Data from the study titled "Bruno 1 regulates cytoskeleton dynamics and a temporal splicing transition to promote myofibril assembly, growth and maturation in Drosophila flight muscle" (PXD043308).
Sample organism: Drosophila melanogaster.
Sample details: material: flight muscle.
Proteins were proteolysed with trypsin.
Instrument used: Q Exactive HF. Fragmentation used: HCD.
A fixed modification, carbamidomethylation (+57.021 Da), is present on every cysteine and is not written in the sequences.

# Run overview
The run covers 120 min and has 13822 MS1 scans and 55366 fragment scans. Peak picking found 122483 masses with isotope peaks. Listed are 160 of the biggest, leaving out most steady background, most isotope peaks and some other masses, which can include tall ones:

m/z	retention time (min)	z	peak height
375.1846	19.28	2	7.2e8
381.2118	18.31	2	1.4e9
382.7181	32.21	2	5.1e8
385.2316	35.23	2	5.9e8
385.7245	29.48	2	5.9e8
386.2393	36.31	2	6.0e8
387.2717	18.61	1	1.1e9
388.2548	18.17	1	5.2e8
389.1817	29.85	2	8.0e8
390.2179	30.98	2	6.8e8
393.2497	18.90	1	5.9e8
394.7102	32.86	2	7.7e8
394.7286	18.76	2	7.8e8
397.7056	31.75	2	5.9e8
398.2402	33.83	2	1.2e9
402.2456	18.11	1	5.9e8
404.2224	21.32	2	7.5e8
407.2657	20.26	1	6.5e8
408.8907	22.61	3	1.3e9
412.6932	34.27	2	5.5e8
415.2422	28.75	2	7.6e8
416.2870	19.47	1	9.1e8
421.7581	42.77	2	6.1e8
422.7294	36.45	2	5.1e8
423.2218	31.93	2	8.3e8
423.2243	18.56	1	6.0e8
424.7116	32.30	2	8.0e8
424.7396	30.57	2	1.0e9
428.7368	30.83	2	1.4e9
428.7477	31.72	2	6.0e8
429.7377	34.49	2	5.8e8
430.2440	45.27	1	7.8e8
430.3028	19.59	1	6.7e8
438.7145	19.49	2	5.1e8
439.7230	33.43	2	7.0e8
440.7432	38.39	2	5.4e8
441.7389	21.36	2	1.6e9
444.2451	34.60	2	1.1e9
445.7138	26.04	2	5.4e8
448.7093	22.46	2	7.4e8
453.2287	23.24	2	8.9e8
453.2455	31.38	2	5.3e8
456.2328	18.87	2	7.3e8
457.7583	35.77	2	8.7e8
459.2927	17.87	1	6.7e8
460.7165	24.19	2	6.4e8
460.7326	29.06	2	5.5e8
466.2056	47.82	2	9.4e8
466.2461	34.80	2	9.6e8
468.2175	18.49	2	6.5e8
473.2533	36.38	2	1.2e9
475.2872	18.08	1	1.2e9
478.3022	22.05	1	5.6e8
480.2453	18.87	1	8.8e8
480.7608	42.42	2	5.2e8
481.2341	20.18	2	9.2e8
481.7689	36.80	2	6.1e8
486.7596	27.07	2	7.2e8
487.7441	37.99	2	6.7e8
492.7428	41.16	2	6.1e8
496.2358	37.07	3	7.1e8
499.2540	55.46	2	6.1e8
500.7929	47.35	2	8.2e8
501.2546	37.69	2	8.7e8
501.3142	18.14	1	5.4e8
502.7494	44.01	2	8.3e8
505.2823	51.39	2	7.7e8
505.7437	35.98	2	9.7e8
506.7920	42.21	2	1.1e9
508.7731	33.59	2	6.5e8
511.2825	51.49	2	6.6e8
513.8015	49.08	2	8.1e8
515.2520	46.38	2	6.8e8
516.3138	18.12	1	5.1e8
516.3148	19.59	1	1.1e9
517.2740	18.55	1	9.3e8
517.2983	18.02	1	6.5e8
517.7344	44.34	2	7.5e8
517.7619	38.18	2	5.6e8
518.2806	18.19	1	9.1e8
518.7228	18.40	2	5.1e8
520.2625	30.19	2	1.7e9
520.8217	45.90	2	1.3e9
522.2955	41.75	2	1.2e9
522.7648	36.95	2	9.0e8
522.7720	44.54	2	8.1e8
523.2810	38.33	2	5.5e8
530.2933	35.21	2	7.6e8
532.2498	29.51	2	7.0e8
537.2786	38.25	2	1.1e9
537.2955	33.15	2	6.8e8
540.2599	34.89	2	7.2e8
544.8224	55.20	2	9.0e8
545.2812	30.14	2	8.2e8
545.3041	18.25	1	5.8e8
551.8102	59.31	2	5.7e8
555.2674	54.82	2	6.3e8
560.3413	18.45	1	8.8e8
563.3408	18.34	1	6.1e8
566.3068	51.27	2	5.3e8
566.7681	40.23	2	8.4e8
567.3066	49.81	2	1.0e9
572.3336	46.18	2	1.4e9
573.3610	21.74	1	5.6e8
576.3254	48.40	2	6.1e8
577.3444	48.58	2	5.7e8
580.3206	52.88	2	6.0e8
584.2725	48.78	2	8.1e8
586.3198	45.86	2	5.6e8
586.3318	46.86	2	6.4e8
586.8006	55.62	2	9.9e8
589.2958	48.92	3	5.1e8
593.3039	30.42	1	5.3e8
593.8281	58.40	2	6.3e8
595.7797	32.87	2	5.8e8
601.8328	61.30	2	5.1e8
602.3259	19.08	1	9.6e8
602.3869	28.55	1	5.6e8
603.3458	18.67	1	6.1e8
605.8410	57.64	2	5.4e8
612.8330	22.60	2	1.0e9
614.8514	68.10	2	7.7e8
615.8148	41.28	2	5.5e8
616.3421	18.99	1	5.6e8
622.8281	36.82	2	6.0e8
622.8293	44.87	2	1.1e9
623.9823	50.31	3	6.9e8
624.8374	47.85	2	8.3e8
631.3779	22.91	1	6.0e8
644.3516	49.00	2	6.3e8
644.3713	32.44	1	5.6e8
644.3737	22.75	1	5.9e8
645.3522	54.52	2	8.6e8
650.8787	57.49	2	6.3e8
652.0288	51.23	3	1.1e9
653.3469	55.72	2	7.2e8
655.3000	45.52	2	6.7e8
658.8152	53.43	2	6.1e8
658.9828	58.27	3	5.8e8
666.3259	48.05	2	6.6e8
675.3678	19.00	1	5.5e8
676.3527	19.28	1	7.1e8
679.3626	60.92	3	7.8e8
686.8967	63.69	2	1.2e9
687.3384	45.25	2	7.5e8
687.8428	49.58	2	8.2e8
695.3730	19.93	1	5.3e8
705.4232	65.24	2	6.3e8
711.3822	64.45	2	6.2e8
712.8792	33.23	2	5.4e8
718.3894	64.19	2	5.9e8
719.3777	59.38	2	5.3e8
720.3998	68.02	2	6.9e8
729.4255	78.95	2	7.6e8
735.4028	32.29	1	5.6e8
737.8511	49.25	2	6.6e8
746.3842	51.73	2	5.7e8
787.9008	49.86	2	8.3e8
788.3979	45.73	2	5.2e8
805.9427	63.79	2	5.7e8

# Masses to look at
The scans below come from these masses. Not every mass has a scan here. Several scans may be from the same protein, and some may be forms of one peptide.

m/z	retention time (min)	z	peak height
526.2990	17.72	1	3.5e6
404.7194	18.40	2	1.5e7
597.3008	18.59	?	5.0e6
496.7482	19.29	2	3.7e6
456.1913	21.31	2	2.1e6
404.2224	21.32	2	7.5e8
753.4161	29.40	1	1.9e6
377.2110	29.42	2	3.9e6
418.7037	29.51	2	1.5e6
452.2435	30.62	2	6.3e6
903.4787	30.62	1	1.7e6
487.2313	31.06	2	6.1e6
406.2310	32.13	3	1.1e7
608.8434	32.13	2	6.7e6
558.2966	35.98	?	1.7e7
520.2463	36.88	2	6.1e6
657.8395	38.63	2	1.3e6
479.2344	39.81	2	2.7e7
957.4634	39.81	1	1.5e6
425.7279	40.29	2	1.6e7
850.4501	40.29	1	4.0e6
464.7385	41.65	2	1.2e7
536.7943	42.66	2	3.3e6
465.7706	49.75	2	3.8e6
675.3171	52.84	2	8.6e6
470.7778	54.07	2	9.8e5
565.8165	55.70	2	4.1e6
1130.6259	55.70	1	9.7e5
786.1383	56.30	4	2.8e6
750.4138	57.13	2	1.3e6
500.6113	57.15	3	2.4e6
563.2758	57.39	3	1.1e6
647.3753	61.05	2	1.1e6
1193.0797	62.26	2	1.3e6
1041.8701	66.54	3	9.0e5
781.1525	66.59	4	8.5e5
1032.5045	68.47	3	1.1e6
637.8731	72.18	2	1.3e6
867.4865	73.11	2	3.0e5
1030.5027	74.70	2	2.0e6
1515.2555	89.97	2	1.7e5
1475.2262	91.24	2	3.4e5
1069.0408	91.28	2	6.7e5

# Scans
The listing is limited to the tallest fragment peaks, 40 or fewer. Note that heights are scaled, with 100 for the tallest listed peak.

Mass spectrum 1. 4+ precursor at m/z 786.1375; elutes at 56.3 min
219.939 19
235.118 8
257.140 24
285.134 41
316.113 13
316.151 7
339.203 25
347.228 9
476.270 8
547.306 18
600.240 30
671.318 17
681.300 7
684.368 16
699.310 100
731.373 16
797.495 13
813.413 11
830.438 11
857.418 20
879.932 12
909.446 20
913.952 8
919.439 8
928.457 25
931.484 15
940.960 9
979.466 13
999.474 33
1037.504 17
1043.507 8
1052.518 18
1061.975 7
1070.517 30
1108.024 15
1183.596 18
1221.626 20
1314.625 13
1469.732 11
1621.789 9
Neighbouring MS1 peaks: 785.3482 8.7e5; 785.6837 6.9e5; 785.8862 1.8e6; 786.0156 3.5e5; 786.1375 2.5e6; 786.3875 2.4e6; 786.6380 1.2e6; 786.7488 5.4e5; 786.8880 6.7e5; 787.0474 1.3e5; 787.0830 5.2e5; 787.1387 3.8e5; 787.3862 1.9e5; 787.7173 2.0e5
What it could be:
1. HFGEEVPLQFTPHGHLMLAGEEHAESLK at M+1	confident
Labelled peaks: 235.118 [int PH] | 257.140 [a2] | 285.134 [b2] | 316.113 [int GEE] | 339.203 [int PLQ] | 347.228 [y3] | 476.270 [y4] | 547.306 [y5] | 600.240 [b5] | 671.318 [a6] | 681.300 [b6-H2O] | 684.368 [y6] | 699.310 [b6] | 813.413 [y7] | 857.418 [b15++] | 879.932 [y16++] | 909.446 [b8] | 913.952 [b16++] | 928.457 [y17++] | 979.466 [b17++] | 999.474 [y9] | 1037.504 [b9] | 1043.507 [y19-H2O++] | 1052.518 [y19++] | 1070.517 [y10] | 1108.024 [y20-NH3++] | 1183.596 [y11] | 1221.626 [y22++] | 1314.625 [y12] | 1621.789 [y15]

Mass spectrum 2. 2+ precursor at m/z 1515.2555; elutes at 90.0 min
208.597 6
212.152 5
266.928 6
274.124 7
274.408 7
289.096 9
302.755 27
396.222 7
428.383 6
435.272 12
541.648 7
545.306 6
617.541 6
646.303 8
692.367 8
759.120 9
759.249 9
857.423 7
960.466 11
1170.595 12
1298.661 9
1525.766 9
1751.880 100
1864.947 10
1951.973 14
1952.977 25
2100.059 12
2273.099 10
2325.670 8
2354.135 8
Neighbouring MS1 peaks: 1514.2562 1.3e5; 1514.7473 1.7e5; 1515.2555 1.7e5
What it could be:
1. VSVGGLCQQFSLPENIQMSLFAADFLR at M+2	possible
2. VSVGGLCQ[+0.9840]QFSLPENIQMSLFAADFLR at M+1	unlikely
3. VSVGGLCQQ[+0.9840]FSLPENIQMSLFAADFLR at M+1	unlikely
Labelled peaks (top candidate): 289.096 [int CQ] | 435.272 [y3] | 692.367 [y6] | 1170.595 [y10] | 1298.661 [y11] | 1525.766 [y13] | 1751.880 [y15] | 1864.947 [y16] | 1951.973 [y17] | 1952.977 [y17 iso1]

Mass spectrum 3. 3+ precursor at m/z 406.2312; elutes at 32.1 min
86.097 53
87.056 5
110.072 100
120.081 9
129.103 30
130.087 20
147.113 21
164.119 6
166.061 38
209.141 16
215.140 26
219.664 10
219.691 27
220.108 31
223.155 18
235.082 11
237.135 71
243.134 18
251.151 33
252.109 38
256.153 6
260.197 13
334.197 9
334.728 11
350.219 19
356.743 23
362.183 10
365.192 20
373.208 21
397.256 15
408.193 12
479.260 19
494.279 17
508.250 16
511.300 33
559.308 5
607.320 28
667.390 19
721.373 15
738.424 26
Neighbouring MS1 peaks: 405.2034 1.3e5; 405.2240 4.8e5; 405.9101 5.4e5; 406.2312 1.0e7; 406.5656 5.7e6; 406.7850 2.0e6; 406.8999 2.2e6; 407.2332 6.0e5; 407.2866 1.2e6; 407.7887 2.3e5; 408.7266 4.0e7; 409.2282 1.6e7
What it could be:
1. VHLEAGVNHIK	confident
Labelled peaks: 86.097 [imm L/I] | 87.056 [imm N] | 110.072 [imm H] | 129.103 [y1-H2O] | 130.087 [y1-NH3] | 147.113 [y1] | 209.141 [a2] | 215.140 [int LE-CO] | 223.155 [int HL-CO] | 237.135 [b2] | 243.134 [int LE] | 251.151 [int HL] | 252.109 [int NH] | 256.153 [y4++] | 260.197 [y2] | 334.197 [y6++] | 350.219 [b3] | 365.192 [int NHI] | 373.208 [y10+++] | 397.256 [y3] | 479.260 [b4] | 511.300 [y4] | 559.308 [y10++] | 607.320 [b6] | 667.390 [y6] | 738.424 [y7]

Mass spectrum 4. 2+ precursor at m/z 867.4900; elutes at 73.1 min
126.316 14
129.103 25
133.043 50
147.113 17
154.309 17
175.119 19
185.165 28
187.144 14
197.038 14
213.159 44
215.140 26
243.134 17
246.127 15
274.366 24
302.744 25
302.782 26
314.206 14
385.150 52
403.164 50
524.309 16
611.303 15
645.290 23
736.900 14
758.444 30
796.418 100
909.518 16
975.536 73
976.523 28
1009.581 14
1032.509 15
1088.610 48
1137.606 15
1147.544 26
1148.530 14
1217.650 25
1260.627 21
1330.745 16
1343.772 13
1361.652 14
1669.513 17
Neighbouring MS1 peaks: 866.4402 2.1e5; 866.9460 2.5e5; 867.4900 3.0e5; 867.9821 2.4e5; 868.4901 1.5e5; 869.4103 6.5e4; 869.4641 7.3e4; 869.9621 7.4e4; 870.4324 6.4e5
What it could be: unidentified

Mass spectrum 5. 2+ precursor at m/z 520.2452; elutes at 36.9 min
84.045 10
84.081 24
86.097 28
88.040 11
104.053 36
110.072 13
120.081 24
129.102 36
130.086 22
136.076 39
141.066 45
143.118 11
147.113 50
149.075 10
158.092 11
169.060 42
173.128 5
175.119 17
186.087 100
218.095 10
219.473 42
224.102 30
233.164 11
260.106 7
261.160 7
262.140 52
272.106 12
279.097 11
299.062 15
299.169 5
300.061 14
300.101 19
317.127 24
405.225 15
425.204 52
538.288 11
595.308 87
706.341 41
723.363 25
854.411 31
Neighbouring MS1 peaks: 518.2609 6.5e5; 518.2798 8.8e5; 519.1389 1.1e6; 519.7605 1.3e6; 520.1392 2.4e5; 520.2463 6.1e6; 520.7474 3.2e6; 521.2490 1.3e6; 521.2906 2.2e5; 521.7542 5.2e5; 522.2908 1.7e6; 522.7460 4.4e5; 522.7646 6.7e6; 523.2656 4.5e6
What it could be:
1. ANMQGLYDK	confident
Labelled peaks: 84.045 [imm Q-NH3] | 84.081 [imm K-NH3] | 86.097 [imm L/I] | 88.040 [imm D] | 104.053 [imm M] | 129.102 [y1-H2O] | 130.086 [y1-NH3] | 136.076 [imm Y] | 147.113 [y1] | 158.092 [a2] | 169.060 [b2-NH3] | 186.087 [b2] | 260.106 [int MQ] | 262.140 [y2] | 279.097 [int YD] | 299.169 [int QGL] | 300.101 [b3-NH3] | 317.127 [b3] | 425.204 [y3] | 538.288 [y4] | 595.308 [y5] | 706.341 [y6-NH3] | 723.363 [y6] | 854.411 [y7]

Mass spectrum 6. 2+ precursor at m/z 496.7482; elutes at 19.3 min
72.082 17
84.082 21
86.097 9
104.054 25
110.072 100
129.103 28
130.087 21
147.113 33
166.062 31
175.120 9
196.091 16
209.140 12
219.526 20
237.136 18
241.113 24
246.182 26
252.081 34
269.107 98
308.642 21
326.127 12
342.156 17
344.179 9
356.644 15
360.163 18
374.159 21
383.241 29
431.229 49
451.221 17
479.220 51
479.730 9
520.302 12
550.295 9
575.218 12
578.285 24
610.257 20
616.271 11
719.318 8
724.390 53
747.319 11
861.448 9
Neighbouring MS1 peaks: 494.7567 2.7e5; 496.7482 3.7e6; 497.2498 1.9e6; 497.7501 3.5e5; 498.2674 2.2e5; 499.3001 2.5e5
What it could be:
1. MHGFHHVK	confident
Labelled peaks: 72.082 [imm V] | 84.082 [imm K-NH3] | 104.054 [imm M] | 110.072 [imm H] | 129.103 [y1-H2O] | 130.087 [y1-NH3] | 147.113 [y1] | 209.140 [int HV-CO] | 237.136 [int HV] | 241.113 [a2] | 246.182 [y2] | 269.107 [b2] | 326.127 [b3] | 342.156 [int HGF] | 374.159 [b6++] | 383.241 [y3] | 431.229 [y7++] | 520.302 [y4] | 610.257 [b5] | 719.318 [a6] | 724.390 [y6] | 747.319 [b6] | 861.448 [y7]

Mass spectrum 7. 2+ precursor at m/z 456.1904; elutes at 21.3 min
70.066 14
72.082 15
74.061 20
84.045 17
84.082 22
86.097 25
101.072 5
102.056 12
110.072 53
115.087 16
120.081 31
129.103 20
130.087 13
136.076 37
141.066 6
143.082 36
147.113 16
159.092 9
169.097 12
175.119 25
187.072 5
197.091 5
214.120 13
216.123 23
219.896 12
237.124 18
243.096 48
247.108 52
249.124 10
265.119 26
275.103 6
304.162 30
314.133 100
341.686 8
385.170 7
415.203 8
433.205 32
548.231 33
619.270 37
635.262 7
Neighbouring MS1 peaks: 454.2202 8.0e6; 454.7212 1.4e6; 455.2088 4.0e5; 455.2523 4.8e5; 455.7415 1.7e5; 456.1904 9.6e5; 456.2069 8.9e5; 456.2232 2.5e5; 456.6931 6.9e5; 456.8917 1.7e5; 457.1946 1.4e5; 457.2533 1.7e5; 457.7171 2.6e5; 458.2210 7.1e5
What it could be:
1. EYADEER	probable
Labelled peaks: 84.045 [imm E-H2O] | 102.056 [a1] | 136.076 [imm Y] | 175.119 [y1] | 265.119 [a2] | 275.103 [b2-H2O] | 304.162 [y2] | 433.205 [y3] | 548.231 [y4] | 619.270 [y5]

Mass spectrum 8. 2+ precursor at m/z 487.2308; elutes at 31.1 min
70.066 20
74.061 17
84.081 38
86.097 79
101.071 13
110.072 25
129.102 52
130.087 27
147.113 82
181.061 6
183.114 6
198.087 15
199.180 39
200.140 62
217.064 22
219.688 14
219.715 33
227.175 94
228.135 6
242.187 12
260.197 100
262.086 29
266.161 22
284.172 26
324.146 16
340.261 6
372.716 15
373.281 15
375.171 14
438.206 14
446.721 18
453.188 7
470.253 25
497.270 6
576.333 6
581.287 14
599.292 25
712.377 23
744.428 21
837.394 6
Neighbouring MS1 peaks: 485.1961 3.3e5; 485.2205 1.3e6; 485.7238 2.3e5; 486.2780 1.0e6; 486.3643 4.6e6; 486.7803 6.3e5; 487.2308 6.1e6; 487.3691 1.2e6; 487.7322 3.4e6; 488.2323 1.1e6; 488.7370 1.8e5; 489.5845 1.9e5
What it could be:
1. M[+15.9949]NLEWHK	confident
Labelled peaks: 84.081 [imm K-NH3] | 86.097 [imm L/I] | 110.072 [imm H] | 129.102 [y1-H2O] | 130.087 [y1-NH3] | 147.113 [y1] | 198.087 [b2-CH4SO] | 262.086 [b2] | 266.161 [y2-H2O] | 284.172 [y2] | 375.171 [b3] | 453.188 [int EWH] | 470.253 [y3] | 581.287 [y4-H2O] | 599.292 [y4] | 712.377 [y5]

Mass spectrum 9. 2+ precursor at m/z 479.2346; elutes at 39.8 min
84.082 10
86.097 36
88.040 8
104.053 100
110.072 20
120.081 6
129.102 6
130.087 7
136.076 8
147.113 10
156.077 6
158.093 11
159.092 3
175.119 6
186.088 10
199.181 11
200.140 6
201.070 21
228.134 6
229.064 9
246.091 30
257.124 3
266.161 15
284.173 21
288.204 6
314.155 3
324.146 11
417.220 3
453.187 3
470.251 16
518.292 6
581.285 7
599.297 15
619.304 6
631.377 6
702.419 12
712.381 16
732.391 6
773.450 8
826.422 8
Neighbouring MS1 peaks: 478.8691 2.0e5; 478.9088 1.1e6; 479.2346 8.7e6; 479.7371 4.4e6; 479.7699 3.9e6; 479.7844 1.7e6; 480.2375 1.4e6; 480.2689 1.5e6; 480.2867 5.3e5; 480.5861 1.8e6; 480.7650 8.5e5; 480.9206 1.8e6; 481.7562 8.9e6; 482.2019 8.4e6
Relative to scan 8, the neutral mass is about 15.99 Da lighter. The peaks in common include that scan's y1, y2, y3, y4 and y5. Moved by the same mass: that scan's b2 to 246.091.
What it could be:
1. MNLEWHK	confident
Labelled peaks: 84.082 [imm K-NH3] | 86.097 [imm L/I] | 104.053 [imm M] | 110.072 [imm H] | 129.102 [y1-H2O] | 130.087 [y1-NH3] | 147.113 [y1] | 159.092 [imm W] | 200.140 [int NL-CO] | 228.134 [int NL] | 229.064 [b2-NH3] | 246.091 [b2] | 266.161 [y2-H2O] | 284.173 [y2] | 324.146 [int WH] | 453.187 [int EWH] | 470.251 [y3] | 581.285 [y4-H2O] | 599.297 [y4] | 712.381 [y5] | 826.422 [y6]

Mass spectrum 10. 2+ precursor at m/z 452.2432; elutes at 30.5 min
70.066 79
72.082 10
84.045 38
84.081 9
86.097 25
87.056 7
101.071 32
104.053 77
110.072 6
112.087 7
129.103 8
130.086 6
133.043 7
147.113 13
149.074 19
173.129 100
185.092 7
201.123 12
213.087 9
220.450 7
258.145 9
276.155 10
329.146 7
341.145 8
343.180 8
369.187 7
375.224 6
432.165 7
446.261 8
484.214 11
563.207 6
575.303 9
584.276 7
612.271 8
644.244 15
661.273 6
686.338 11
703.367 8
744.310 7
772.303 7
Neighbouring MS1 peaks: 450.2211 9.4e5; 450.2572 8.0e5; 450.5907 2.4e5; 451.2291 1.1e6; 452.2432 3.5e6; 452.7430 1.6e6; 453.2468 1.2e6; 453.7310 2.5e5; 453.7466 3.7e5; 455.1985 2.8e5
What it could be:
1. SLQEAVEK	confident
Labelled peaks: 72.082 [imm V] | 84.045 [imm E-H2O] | 84.081 [imm K-NH3] | 86.097 [imm L/I] | 101.071 [imm Q] | 129.103 [y1-H2O] | 130.086 [y1-NH3] | 147.113 [y1] | 173.129 [a2] | 201.123 [b2] | 258.145 [y2-H2O] | 276.155 [y2] | 329.146 [int QEA] | 343.180 [y6-H2O++] | 375.224 [y3] | 446.261 [y4] | 575.303 [y5] | 686.338 [y6-NH3] | 703.367 [y6]

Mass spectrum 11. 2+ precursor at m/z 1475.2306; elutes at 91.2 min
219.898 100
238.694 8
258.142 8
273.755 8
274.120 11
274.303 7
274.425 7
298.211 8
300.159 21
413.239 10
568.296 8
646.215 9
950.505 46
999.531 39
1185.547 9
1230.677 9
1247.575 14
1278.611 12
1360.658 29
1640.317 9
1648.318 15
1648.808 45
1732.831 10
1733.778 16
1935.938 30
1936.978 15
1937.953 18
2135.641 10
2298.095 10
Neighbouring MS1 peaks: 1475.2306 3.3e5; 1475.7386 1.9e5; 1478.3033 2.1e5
What it could be: unidentified

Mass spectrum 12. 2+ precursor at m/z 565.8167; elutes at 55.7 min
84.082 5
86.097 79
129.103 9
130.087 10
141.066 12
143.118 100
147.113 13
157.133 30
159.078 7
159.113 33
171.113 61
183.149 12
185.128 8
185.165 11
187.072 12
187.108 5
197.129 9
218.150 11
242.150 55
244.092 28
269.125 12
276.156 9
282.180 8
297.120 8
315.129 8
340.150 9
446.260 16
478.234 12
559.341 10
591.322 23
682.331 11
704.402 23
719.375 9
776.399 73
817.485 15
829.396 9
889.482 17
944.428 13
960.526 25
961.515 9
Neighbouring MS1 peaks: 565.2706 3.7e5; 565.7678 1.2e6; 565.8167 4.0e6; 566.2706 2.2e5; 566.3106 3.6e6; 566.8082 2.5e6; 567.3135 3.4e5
What it could be:
1. GIALGCLGLEK	confident
Labelled peaks: 84.082 [imm K-NH3] | 86.097 [imm L/I] | 129.103 [y1-H2O] | 130.087 [y1-NH3] | 143.118 [a2] | 147.113 [y1] | 157.133 [int IA-CO] | 171.113 [b2] | 185.128 [int IA] | 242.150 [b3] | 276.156 [y2] | 446.260 [y4] | 559.341 [y5] | 719.375 [y6] | 776.399 [y7] | 889.482 [y8] | 960.526 [y9]
Probable second peptide in the scan: ADGALLLMEAK, 2+, precursor 566.31. Ions: 187.072 [b2] | 218.150 [y2] | 244.092 [b3] | 315.129 [b4] | 478.234 [y4] | 591.322 [y5] | 704.402 [y6] | 817.485 [y7]

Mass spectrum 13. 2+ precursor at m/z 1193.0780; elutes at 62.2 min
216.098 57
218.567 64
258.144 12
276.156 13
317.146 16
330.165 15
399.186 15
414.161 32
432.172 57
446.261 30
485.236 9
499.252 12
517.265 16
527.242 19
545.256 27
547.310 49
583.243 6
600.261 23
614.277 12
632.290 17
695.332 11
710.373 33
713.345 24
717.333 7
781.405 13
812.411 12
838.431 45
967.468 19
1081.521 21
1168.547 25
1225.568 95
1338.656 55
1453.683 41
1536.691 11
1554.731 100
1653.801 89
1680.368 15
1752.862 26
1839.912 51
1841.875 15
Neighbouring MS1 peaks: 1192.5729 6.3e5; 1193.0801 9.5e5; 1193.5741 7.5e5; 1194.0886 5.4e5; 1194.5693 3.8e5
What it could be:
1. SQTDISVVTDLGSNEGAYTGLEK at M+1	confident
Labelled peaks: 216.098 [b2] | 258.144 [y2-H2O] | 276.156 [y2] | 317.146 [b3] | 330.165 [int TDI] | 414.161 [b4-H2O] | 432.172 [b4] | 446.261 [y4] | 517.265 [a5] | 527.242 [b5-H2O] | 545.256 [b5] | 547.310 [y5] | 614.277 [b6-H2O] | 632.290 [b6] | 710.373 [y6] | 713.345 [b7-H2O] | 781.405 [y7] | 812.411 [b8-H2O] | 838.431 [y8] | 967.468 [y9] | 1081.521 [y10] | 1168.547 [y11] | 1225.568 [y12] | 1338.656 [y13] | 1453.683 [y14] | 1554.731 [y15] | 1653.801 [y16] | 1752.862 [y17] | 1839.912 [y18]

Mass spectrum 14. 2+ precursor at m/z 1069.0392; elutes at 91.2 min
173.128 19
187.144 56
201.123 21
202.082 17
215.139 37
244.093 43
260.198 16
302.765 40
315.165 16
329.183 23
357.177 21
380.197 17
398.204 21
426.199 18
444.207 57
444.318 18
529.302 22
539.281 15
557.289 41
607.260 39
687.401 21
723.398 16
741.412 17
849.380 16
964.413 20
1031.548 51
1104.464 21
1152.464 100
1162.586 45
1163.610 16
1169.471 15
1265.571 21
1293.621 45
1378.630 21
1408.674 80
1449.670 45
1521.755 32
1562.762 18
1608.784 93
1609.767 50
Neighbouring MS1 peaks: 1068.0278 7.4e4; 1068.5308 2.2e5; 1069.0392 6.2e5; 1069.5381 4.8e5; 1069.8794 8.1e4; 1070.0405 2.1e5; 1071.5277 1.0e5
What it could be:
1. TLNSLSLDMMCALQDALLK	confident
Labelled peaks: 173.128 [int SL-CO] | 187.144 [a2] | 201.123 [int SL] | 202.082 [int NS] | 215.139 [b2] | 244.093 [int QD] | 260.198 [y2] | 315.165 [int LNS] | 329.183 [b3] | 357.177 [int LQD] | 398.204 [b4-H2O] | 444.318 [y4] | 529.302 [b5] | 687.401 [y6] | 1031.548 [y9] | 1162.586 [y10] | 1293.621 [y11] | 1408.674 [y12] | 1521.755 [y13] | 1608.784 [y14]

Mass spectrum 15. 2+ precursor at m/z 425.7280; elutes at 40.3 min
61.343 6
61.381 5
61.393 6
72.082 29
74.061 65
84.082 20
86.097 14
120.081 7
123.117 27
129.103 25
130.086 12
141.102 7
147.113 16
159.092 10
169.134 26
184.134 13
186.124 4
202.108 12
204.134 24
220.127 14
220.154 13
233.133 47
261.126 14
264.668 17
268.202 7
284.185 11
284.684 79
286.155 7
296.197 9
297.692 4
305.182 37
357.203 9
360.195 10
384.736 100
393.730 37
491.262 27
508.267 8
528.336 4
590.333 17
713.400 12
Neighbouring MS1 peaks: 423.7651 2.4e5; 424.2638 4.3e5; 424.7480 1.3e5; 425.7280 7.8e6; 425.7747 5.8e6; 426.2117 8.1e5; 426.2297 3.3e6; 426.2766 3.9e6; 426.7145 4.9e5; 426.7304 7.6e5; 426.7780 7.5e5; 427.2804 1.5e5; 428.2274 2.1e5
What it could be:
1. M[+15.9949]LVWTGK	confident
Labelled peaks: 72.082 [imm V] | 74.061 [imm T] | 84.082 [imm K-NH3] | 86.097 [imm L/I] | 129.103 [y1-H2O] | 130.086 [y1-NH3] | 147.113 [y1] | 159.092 [imm W] | 186.124 [y2-H2O] | 204.134 [y2] | 233.133 [a2] | 261.126 [b2] | 296.197 [b3-CH4SO] | 305.182 [y3] | 360.195 [b3] | 393.730 [precursor-CH4SO++] | 491.262 [y4] | 590.333 [y5]

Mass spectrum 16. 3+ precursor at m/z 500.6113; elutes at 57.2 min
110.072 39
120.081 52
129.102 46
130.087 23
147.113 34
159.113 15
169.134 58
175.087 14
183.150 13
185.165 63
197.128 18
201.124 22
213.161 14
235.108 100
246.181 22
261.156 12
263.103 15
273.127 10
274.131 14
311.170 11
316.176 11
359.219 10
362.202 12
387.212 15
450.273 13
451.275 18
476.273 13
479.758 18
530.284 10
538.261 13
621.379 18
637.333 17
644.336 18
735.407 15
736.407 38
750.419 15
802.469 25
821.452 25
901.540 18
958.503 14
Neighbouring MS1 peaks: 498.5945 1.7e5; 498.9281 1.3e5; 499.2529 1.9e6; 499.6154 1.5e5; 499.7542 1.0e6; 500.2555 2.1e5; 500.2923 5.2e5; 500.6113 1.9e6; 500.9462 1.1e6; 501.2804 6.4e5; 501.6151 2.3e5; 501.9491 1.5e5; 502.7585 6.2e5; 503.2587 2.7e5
What it could be:
1. IVDITHALFQTNK	confident
Labelled peaks: 110.072 [imm H] | 120.081 [imm F] | 129.102 [y1-H2O] | 130.087 [y1-NH3] | 147.113 [y1] | 185.165 [a2] | 213.161 [b2] | 261.156 [y2] | 362.202 [y3] | 479.758 [y8++] | 530.284 [y9++] | 637.333 [y5] | 644.336 [y11++] | 750.419 [b7] | 821.452 [y7] | 958.503 [y8]

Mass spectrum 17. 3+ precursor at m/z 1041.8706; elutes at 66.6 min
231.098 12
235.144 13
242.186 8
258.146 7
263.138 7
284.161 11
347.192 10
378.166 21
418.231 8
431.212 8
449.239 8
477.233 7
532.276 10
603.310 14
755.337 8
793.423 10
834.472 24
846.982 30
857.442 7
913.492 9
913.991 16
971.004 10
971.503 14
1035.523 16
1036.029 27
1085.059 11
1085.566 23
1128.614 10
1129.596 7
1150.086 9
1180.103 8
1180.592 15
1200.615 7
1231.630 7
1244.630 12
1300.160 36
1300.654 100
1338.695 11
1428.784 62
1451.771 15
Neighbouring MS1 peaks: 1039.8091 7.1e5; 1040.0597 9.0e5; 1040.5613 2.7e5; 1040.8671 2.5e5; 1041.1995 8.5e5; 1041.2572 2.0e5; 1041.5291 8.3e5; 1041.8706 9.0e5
What it could be:
1. YVDVIATPLVLQNEQHPPTWTHAFTDK at M+3	possible
Labelled peaks: 235.144 [a2] | 263.138 [b2] | 378.166 [b3] | 449.239 [a4] | 477.233 [b4] | 1180.103 [y20++]

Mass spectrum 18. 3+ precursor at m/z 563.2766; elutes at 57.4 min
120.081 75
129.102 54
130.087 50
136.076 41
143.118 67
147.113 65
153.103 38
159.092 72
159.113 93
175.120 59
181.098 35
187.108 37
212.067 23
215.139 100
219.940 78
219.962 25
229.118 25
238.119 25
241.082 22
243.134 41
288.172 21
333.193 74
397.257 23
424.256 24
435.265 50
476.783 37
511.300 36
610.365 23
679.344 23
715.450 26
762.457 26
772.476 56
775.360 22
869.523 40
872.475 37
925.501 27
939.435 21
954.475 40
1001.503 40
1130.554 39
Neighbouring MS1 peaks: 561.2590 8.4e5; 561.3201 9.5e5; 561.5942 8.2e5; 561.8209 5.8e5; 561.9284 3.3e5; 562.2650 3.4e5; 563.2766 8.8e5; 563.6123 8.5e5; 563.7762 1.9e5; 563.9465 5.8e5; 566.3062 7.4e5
What it could be:
1. LEESVEEDFVNHLK	confident
Labelled peaks: 120.081 [imm F] | 129.102 [y1-H2O] | 130.087 [y1-NH3] | 147.113 [y1] | 215.139 [a2] | 243.134 [b2] | 397.257 [y3] | 511.300 [y4] | 610.365 [y5] | 872.475 [y7] | 1001.503 [y8] | 1130.554 [y9]

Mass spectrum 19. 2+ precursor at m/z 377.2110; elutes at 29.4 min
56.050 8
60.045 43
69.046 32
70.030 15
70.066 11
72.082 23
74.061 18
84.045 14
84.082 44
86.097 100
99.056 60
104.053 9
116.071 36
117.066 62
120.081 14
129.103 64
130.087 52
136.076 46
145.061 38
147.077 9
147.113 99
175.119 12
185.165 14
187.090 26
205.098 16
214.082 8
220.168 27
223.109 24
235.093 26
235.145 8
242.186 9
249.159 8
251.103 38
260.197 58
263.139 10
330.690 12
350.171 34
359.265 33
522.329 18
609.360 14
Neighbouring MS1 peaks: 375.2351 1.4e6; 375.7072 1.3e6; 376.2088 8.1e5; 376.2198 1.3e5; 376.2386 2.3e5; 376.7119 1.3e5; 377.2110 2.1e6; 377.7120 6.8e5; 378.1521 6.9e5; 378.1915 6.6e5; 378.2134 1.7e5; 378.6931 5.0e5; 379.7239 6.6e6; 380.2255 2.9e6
What it could be:
1. GSSYVIK	confident
Labelled peaks: 60.045 [imm S] | 72.082 [imm V] | 84.082 [imm K-NH3] | 86.097 [imm L/I] | 117.066 [a2] | 129.103 [y1-H2O] | 130.087 [y1-NH3] | 136.076 [imm Y] | 145.061 [b2] | 147.113 [y1] | 214.082 [b3-H2O] | 223.109 [int SY-CO] | 235.145 [int YV-CO] | 242.186 [y2-H2O] | 251.103 [int SY] | 260.197 [y2] | 263.139 [int YV] | 350.171 [int SYV] | 359.265 [y3] | 522.329 [y4] | 609.360 [y5]

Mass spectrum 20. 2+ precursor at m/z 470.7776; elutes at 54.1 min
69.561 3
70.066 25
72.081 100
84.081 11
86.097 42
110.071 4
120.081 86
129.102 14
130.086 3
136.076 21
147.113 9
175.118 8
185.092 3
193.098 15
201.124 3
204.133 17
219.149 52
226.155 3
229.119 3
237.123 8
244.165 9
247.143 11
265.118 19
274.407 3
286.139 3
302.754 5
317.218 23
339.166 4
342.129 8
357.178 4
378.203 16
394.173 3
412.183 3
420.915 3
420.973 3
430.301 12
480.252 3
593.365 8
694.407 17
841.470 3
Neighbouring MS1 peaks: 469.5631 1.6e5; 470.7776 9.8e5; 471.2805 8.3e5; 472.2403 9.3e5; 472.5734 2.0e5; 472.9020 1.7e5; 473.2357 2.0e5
What it could be:
1. VFTYLLGK	probable
Labelled peaks: 72.081 [imm V] | 84.081 [imm K-NH3] | 86.097 [imm L/I] | 120.081 [imm F] | 129.102 [y1-H2O] | 130.086 [y1-NH3] | 136.076 [imm Y] | 147.113 [y1] | 204.133 [y2] | 219.149 [a2] | 237.123 [int TY-CO] | 247.143 [b2] | 265.118 [int TY] | 317.218 [y3] | 378.203 [int TYL] | 394.173 [int FTY-H2O] | 412.183 [int FTY] | 430.301 [y4] | 593.365 [y5] | 694.407 [y6] | 841.470 [y7]

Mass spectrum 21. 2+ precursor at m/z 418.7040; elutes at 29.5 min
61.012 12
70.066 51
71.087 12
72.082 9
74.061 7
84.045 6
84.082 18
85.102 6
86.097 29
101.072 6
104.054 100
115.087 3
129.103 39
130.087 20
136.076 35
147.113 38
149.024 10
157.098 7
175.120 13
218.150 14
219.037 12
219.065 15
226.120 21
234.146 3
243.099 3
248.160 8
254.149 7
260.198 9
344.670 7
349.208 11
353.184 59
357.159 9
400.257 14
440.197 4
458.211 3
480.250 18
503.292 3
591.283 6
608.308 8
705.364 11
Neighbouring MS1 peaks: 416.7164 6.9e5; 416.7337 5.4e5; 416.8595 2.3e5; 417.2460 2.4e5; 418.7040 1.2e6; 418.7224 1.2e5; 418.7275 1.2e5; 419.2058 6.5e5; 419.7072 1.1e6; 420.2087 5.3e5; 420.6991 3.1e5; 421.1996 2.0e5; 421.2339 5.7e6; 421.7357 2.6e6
What it could be:
1. MPQMTTK	confident
Labelled peaks: 70.066 [imm P] | 74.061 [imm T] | 84.045 [imm Q-NH3] | 84.082 [imm K-NH3] | 101.072 [imm Q] | 104.054 [imm M] | 129.103 [y1-H2O] | 130.087 [y1-NH3] | 147.113 [y1] | 226.120 [int PQ] | 248.160 [y2] | 344.670 [y6-NH3++] | 349.208 [y3] | 353.184 [y6++] | 357.159 [b3] | 458.211 [int PQMT] | 480.250 [y4] | 591.283 [y5-NH3] | 608.308 [y5] | 705.364 [y6]

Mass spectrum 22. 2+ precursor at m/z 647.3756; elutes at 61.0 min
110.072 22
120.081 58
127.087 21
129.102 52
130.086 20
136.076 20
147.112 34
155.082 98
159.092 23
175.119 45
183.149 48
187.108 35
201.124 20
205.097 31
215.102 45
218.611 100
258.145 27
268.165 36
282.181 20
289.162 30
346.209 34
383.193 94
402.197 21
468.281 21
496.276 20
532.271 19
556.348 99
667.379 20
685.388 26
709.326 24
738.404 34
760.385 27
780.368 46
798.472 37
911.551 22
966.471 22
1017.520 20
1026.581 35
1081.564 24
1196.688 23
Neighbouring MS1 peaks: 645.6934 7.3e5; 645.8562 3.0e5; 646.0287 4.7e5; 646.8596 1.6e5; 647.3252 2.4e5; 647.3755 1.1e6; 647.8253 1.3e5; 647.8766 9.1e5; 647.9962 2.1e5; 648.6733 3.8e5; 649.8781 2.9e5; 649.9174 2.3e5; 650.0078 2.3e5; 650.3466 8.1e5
What it could be:
1. PGLDLLEPIAQK	confident
Labelled peaks: 127.087 [a2] | 129.102 [y1-H2O] | 130.086 [y1-NH3] | 147.112 [y1] | 155.082 [b2] | 258.145 [y2-NH3] | 268.165 [b3] | 282.181 [int PIA] | 346.209 [y3] | 383.193 [b4] | 468.281 [a5] | 496.276 [b5] | 556.348 [y5] | 667.379 [y6-H2O] | 685.388 [y6] | 738.404 [b7] | 798.472 [y7] | 911.551 [y8] | 1026.581 [y9] | 1196.688 [y11]

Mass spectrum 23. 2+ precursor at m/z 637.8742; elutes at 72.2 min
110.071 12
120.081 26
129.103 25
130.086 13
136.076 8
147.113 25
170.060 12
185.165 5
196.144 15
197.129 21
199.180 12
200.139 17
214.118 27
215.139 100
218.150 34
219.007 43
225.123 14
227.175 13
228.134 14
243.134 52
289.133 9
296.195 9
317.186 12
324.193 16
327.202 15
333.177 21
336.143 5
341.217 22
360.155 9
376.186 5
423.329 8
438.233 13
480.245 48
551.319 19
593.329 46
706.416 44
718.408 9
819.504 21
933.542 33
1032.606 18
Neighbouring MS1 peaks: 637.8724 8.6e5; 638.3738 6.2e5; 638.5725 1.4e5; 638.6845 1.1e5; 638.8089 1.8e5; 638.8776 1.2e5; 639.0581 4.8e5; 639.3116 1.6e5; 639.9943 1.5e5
What it could be:
1. ELVNLLIFDAK	confident
Labelled peaks: 120.081 [imm F] | 129.103 [y1-H2O] | 130.086 [y1-NH3] | 147.113 [y1] | 199.180 [int LL-CO] | 200.139 [y2-H2O] | 214.118 [int VN] | 215.139 [a2] | 218.150 [y2] | 225.123 [b2-H2O] | 227.175 [int LL] | 228.134 [int NL] | 243.134 [b2] | 324.193 [b3-H2O] | 327.202 [int LVN] | 333.177 [y3] | 341.217 [int NLL] | 376.186 [int IFD] | 438.233 [b4-H2O] | 480.245 [y4] | 551.319 [b5-H2O] | 593.329 [y5] | 706.416 [y6] | 819.504 [y7] | 933.542 [y8] | 1032.606 [y9]

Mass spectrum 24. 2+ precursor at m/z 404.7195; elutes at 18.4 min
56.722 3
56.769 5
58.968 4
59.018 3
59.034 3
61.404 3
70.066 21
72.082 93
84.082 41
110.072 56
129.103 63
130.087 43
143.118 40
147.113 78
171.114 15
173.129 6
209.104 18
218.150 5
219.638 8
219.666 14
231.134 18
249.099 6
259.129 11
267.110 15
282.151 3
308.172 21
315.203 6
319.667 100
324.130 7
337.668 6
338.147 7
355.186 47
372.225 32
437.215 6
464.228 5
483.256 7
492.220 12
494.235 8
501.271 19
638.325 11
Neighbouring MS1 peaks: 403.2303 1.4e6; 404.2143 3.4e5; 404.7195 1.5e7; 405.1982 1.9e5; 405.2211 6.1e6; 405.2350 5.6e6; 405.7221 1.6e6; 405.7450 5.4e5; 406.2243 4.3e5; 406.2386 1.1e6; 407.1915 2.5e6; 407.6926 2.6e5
What it could be:
1. VAHEGPAK	confident
Labelled peaks: 70.066 [imm P] | 72.082 [imm V] | 84.082 [imm K-NH3] | 110.072 [imm H] | 129.103 [y1-H2O] | 130.087 [y1-NH3] | 143.118 [a2] | 147.113 [y1] | 171.114 [b2] | 209.104 [int AH] | 218.150 [y2] | 249.099 [int HE-H2O] | 267.110 [int HE] | 308.172 [b3] | 315.203 [y3] | 319.667 [y6++] | 324.130 [int HEG] | 338.147 [int AHE] | 355.186 [y7++] | 372.225 [y4] | 437.215 [b4] | 483.256 [y5-H2O] | 494.235 [b5] | 501.271 [y5] | 638.325 [y6]

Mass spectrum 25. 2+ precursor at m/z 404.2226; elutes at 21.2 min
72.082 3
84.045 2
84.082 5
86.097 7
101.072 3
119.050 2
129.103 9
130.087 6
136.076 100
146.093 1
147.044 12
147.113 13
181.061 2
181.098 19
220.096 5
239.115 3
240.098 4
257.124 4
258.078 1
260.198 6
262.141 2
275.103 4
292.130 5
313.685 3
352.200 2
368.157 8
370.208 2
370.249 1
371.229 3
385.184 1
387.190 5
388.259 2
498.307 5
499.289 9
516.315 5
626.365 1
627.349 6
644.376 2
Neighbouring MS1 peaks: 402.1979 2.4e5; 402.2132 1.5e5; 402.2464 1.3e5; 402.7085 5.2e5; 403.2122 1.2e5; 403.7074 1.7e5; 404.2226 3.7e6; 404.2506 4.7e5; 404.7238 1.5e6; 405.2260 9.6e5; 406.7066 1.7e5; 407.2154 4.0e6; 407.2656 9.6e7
What it could be:
1. YAGDIIR	possible
Labelled peaks: 86.097 [imm L/I] | 136.076 [imm Y] | 292.130 [b3] | 313.685 [y6-H2O++] | 498.307 [y4-H2O] | 499.289 [y4-NH3] | 516.315 [y4] | 626.365 [y6-H2O] | 627.349 [y6-NH3] | 644.376 [y6]

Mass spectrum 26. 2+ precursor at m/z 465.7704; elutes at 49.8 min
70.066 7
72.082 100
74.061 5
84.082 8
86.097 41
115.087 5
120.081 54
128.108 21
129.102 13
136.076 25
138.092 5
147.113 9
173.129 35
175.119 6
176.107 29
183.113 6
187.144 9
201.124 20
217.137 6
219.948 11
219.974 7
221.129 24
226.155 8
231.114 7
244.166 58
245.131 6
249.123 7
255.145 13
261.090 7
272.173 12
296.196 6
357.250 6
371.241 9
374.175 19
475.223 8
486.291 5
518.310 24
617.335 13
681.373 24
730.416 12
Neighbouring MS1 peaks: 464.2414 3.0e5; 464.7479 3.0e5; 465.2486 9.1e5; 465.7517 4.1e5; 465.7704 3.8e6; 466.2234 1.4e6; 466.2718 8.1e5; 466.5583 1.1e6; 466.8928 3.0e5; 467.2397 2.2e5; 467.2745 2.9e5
What it could be:
1. VTLMEIPK	confident
Labelled peaks: 70.066 [imm P] | 72.082 [imm V] | 74.061 [imm T] | 84.082 [imm K-NH3] | 86.097 [imm L/I] | 129.102 [y1-H2O] | 147.113 [y1] | 173.129 [a2] | 183.113 [b2-H2O] | 201.124 [b2] | 217.137 [int LM-CO] | 226.155 [y2-H2O] | 244.166 [y2] | 245.131 [int LM] | 261.090 [int ME] | 296.196 [b3-H2O] | 357.250 [y3] | 374.175 [int LME] | 475.223 [int TLME] | 486.291 [y4] | 617.335 [y5] | 730.416 [y6]

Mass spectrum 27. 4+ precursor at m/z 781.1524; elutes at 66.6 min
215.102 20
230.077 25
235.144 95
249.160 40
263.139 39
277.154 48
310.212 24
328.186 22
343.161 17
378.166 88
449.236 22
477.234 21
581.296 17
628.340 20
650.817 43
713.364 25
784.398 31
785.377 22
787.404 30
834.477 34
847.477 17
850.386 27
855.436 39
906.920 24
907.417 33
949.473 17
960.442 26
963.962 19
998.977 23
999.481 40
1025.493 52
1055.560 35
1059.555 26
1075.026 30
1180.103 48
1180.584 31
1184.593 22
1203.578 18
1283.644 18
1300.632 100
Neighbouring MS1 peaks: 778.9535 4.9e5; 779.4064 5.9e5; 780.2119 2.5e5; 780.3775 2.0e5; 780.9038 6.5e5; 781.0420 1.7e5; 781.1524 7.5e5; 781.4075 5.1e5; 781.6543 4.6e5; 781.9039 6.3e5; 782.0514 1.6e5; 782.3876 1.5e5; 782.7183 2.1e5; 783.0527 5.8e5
What it could be:
1. YVDVIATPLVLQNEQHPPTWTHAFTDK at M+1	probable
Labelled peaks: 215.102 [int VD] | 235.144 [a2] | 263.139 [b2] | 310.212 [int PLV] | 328.186 [int DVI] | 378.166 [b3] | 449.236 [a4] | 477.234 [b4] | 581.296 [y5] | 650.817 [y11++] | 960.442 [y16-NH3++] | 1025.493 [y17++] | 1075.026 [y18++] | 1180.103 [y20++] | 1203.578 [y10] | 1300.632 [y11]

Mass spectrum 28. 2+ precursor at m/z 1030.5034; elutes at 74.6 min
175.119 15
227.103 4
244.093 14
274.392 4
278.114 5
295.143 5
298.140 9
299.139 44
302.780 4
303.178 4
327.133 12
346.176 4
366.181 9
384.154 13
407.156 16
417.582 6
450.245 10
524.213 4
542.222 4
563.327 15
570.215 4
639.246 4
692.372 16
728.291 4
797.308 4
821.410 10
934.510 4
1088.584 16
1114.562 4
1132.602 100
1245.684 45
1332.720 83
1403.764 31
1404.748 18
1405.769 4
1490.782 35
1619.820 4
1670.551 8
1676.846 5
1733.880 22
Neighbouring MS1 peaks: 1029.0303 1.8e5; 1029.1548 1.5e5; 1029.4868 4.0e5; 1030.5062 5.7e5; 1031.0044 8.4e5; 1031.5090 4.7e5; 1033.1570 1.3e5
What it could be:
1. YYGGESASITPLEELFQR	confident
Labelled peaks: 175.119 [y1] | 244.093 [int GGE] | 278.114 [int YGG] | 299.139 [a2] | 303.178 [y2] | 327.133 [b2] | 384.154 [b3] | 407.156 [int YGGE] | 450.245 [y3] | 542.222 [a5] | 563.327 [y4] | 570.215 [b5] | 639.246 [b6-H2O] | 692.372 [y5] | 728.291 [b7] | 797.308 [b8-H2O] | 821.410 [y6] | 934.510 [y7] | 1132.602 [y9] | 1245.684 [y10] | 1332.720 [y11] | 1403.764 [y12] | 1490.782 [y13] | 1619.820 [y14] | 1676.846 [y15] | 1733.880 [y16]

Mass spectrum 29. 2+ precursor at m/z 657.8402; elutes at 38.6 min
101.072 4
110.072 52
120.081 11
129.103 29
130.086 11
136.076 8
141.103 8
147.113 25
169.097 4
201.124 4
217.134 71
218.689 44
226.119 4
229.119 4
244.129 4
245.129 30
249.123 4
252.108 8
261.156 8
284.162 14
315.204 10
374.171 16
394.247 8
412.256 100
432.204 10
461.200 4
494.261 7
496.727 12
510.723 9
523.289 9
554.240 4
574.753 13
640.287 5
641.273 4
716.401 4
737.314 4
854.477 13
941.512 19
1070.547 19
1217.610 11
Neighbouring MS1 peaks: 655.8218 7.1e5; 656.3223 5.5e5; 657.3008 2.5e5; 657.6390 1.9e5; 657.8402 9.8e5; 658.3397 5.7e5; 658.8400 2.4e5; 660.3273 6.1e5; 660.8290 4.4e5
What it could be:
1. PFESSQVQPPAK	confident
Labelled peaks: 101.072 [imm Q] | 120.081 [imm F] | 129.103 [y1-H2O] | 130.086 [y1-NH3] | 141.103 [int PA-CO] | 147.113 [y1] | 169.097 [int PA] | 201.124 [y2-NH3] | 217.134 [a2] | 226.119 [int QP] | 245.129 [b2] | 315.204 [y3] | 374.171 [b3] | 394.247 [y4-H2O] | 412.256 [y4] | 461.200 [b4] | 523.289 [y5-NH3] | 854.477 [y8] | 941.512 [y9] | 1070.547 [y10] | 1217.610 [y11]

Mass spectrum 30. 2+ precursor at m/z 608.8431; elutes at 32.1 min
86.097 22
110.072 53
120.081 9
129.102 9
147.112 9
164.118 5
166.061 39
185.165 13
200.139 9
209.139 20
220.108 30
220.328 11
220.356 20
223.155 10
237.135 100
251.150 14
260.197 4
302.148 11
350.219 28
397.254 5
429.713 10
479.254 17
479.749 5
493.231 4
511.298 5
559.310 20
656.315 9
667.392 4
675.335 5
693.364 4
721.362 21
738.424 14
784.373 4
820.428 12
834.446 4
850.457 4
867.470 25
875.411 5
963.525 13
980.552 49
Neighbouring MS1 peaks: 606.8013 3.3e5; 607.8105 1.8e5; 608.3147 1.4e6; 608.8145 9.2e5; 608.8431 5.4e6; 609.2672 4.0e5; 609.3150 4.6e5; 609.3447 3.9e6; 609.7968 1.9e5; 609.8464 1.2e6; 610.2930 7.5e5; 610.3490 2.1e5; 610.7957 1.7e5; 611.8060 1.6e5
The same neutral mass as scan 3, at another charge and at about the same time. The peaks in common include scan 3's b4, y1, y2, y3, y4, y6, y7 and y10++.
What it could be:
1. VHLEAGVNHIK	confident
Labelled peaks: 86.097 [imm L/I] | 110.072 [imm H] | 129.102 [y1-H2O] | 147.112 [y1] | 209.139 [a2] | 223.155 [int HL-CO] | 237.135 [b2] | 251.150 [int HL] | 260.197 [y2] | 350.219 [b3] | 397.254 [y3] | 479.254 [b4] | 511.298 [y4] | 559.310 [y10++] | 667.392 [y6] | 738.424 [y7] | 820.428 [b8] | 867.470 [y8] | 963.525 [y9-NH3] | 980.552 [y9]

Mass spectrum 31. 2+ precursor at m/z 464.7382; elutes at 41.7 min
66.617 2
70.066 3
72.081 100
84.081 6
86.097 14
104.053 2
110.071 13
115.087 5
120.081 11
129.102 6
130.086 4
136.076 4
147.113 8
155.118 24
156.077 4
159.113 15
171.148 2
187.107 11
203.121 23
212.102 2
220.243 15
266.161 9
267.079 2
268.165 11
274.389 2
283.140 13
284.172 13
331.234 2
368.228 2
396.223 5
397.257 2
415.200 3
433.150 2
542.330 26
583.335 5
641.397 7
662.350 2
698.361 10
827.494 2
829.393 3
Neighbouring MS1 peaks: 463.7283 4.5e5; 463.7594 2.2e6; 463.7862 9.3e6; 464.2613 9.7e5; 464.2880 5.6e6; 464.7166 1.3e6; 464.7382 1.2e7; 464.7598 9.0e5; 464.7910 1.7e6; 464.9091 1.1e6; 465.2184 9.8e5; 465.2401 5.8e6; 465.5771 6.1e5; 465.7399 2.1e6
What it could be:
1. VMDWIHK	confident
Labelled peaks: 72.081 [imm V] | 84.081 [imm K-NH3] | 86.097 [imm L/I] | 104.053 [imm M] | 110.071 [imm H] | 129.102 [y1-H2O] | 130.086 [y1-NH3] | 147.113 [y1] | 203.121 [a2] | 266.161 [y2-H2O] | 284.172 [y2] | 397.257 [y3] | 415.200 [y6++] | 433.150 [int MDW] | 583.335 [y4] | 698.361 [y5] | 829.393 [y6]

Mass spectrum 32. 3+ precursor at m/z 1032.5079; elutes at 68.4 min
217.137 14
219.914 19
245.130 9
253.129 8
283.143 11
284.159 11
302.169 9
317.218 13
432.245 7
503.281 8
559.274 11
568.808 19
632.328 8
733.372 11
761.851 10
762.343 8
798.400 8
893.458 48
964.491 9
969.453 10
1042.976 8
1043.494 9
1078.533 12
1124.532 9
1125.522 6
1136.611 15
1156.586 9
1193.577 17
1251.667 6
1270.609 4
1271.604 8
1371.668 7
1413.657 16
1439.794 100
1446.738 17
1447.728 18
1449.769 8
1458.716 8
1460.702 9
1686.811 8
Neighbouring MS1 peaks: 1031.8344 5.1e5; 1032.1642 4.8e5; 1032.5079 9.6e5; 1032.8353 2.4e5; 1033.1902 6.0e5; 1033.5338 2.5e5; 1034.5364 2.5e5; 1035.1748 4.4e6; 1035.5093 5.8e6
What it could be:
1. SITLHDTATCGLHDLSSQFYLTEADIGK at M+2	confident
Labelled peaks: 284.159 [b3-H2O] | 302.169 [b3] | 317.218 [y3] | 432.245 [y4] | 503.281 [y5] | 632.328 [y6] | 733.372 [y7] | 761.851 [b14++] | 969.453 [b18++] | 1042.976 [b19++] | 1124.532 [b20++] | 1156.586 [y10] | 1270.609 [b12] | 1271.604 [y23++] | 1371.668 [y12] | 1458.716 [y13] | 1686.811 [y15]

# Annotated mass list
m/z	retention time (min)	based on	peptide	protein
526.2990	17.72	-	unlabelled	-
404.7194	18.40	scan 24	VAHEGPAK	LD24471p (O77477)
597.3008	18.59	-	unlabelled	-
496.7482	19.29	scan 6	MHGFHHVK	Lsp2
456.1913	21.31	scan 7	EYADEER	-
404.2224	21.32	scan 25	YAGDIIR (uncertain)	Probable ATP-dependent RNA helicase DDX46 (C5I7F1), if the peptide is right
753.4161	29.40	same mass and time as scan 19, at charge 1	GSSYVIK	Lsp2
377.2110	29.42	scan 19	GSSYVIK	Lsp2
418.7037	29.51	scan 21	MPQMTTK	Tim14
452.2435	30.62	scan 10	SLQEAVEK	LD24471p (O77477)
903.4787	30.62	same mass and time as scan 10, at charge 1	SLQEAVEK	LD24471p (O77477)
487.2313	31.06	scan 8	M[+15.9949]NLEWHK	CG9231
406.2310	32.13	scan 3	VHLEAGVNHIK	Lsp2
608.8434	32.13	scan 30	VHLEAGVNHIK	Lsp2
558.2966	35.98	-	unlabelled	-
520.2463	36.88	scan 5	ANMQGLYDK	Gdi
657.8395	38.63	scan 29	PFESSQVQPPAK	LD24471p (O77477)
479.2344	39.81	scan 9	MNLEWHK	CG9231
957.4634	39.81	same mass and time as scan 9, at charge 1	MNLEWHK	CG9231
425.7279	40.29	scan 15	M[+15.9949]LVWTGK	CG9231
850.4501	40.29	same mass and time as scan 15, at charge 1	M[+15.9949]LVWTGK	CG9231
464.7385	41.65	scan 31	VMDWIHK	Lsp2
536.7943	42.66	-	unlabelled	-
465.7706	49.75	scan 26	VTLMEIPK	eIF3b
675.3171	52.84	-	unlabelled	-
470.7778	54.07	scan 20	VFTYLLGK	Ca-Ma2d
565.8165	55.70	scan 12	GIALGCLGLEK	l(2)37Bb
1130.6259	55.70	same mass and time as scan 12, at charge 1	GIALGCLGLEK	l(2)37Bb
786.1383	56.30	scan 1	HFGEEVPLQFTPHGHLMLAGEEHAESLK at M+1	l(2)37Bb
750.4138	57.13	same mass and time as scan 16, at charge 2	IVDITHALFQTNK	Karybeta3
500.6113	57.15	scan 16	IVDITHALFQTNK	Karybeta3
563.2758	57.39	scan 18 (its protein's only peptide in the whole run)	LEESVEEDFVNHLK	RH07106p (Q9VFP0) (rests on one peptide)
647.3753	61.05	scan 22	PGLDLLEPIAQK	Gdi
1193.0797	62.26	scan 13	SQTDISVVTDLGSNEGAYTGLEK at M+1	l(2)37Bb
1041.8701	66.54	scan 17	YVDVIATPLVLQNEQHPPTWTHAFTDK at M+3 (uncertain)	Ca-Ma2d, if the peptide is right
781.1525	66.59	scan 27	YVDVIATPLVLQNEQHPPTWTHAFTDK at M+1	Ca-Ma2d
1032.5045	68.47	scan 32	SITLHDTATCGLHDLSSQFYLTEADIGK at M+2	Uba1
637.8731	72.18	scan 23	ELVNLLIFDAK	Ca-Ma2d
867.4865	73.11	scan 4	unlabelled	-
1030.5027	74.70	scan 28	YYGGESASITPLEELFQR	Gdi
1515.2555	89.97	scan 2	VSVGGLCQQFSLPENIQMSLFAADFLR at M+2 (uncertain)	l(2)37Bb
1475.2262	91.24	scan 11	unlabelled	-
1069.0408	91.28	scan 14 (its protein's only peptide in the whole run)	TLNSLSLDMMCALQDALLK	Enoyl-CoA hydratase domain-containing protein 3, mitochondrial (Q7K1C3) (rests on one peptide)

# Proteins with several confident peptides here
- Scans 1, 2, 12 and 13: 4 peptides of FAD-dependent oxidoreductase domain-containing protein 1 homolog (l(2)37Bb, Q9VJ10). These scans cover residues 142-168, 173-200, 232-242 and 278-300 of its 515 residues.
- Scans 3, 6, 19, 30 and 31: 4 peptides of Larval serum protein 2 (Lsp2, Q24388). These scans cover residues 184-191, 335-341, 490-496 and 555-565 of its 701 residues.
- Scans 5, 22 and 28: 3 peptides of Rab GDP dissociation inhibitor (Gdi, Q9VLB7). These scans cover residues 38-55, 165-173 and 368-379 of its 443 residues.
- Scans 8, 9 and 15: 2 peptides of UPF0389 protein CG9231 (CG9231, Q9VW12). These scans cover residues 38-44 and 103-109 of its 125 residues.
- Scans 10, 24 and 29: 3 peptides of LD24471p (LD24471, O77477). These scans cover residues 26-33, 166-177 and 277-284 of its 406 residues.
- Scans 20, 23 and 27: 3 peptides of Ca[2+] channel Muscle-specific alpha2/delta subunit, isoform A (Ca-Ma2d, Q8IP22). These scans cover residues 428-435, 470-496 and 775-785 of its 1215 residues. Scan 17 may belong here too.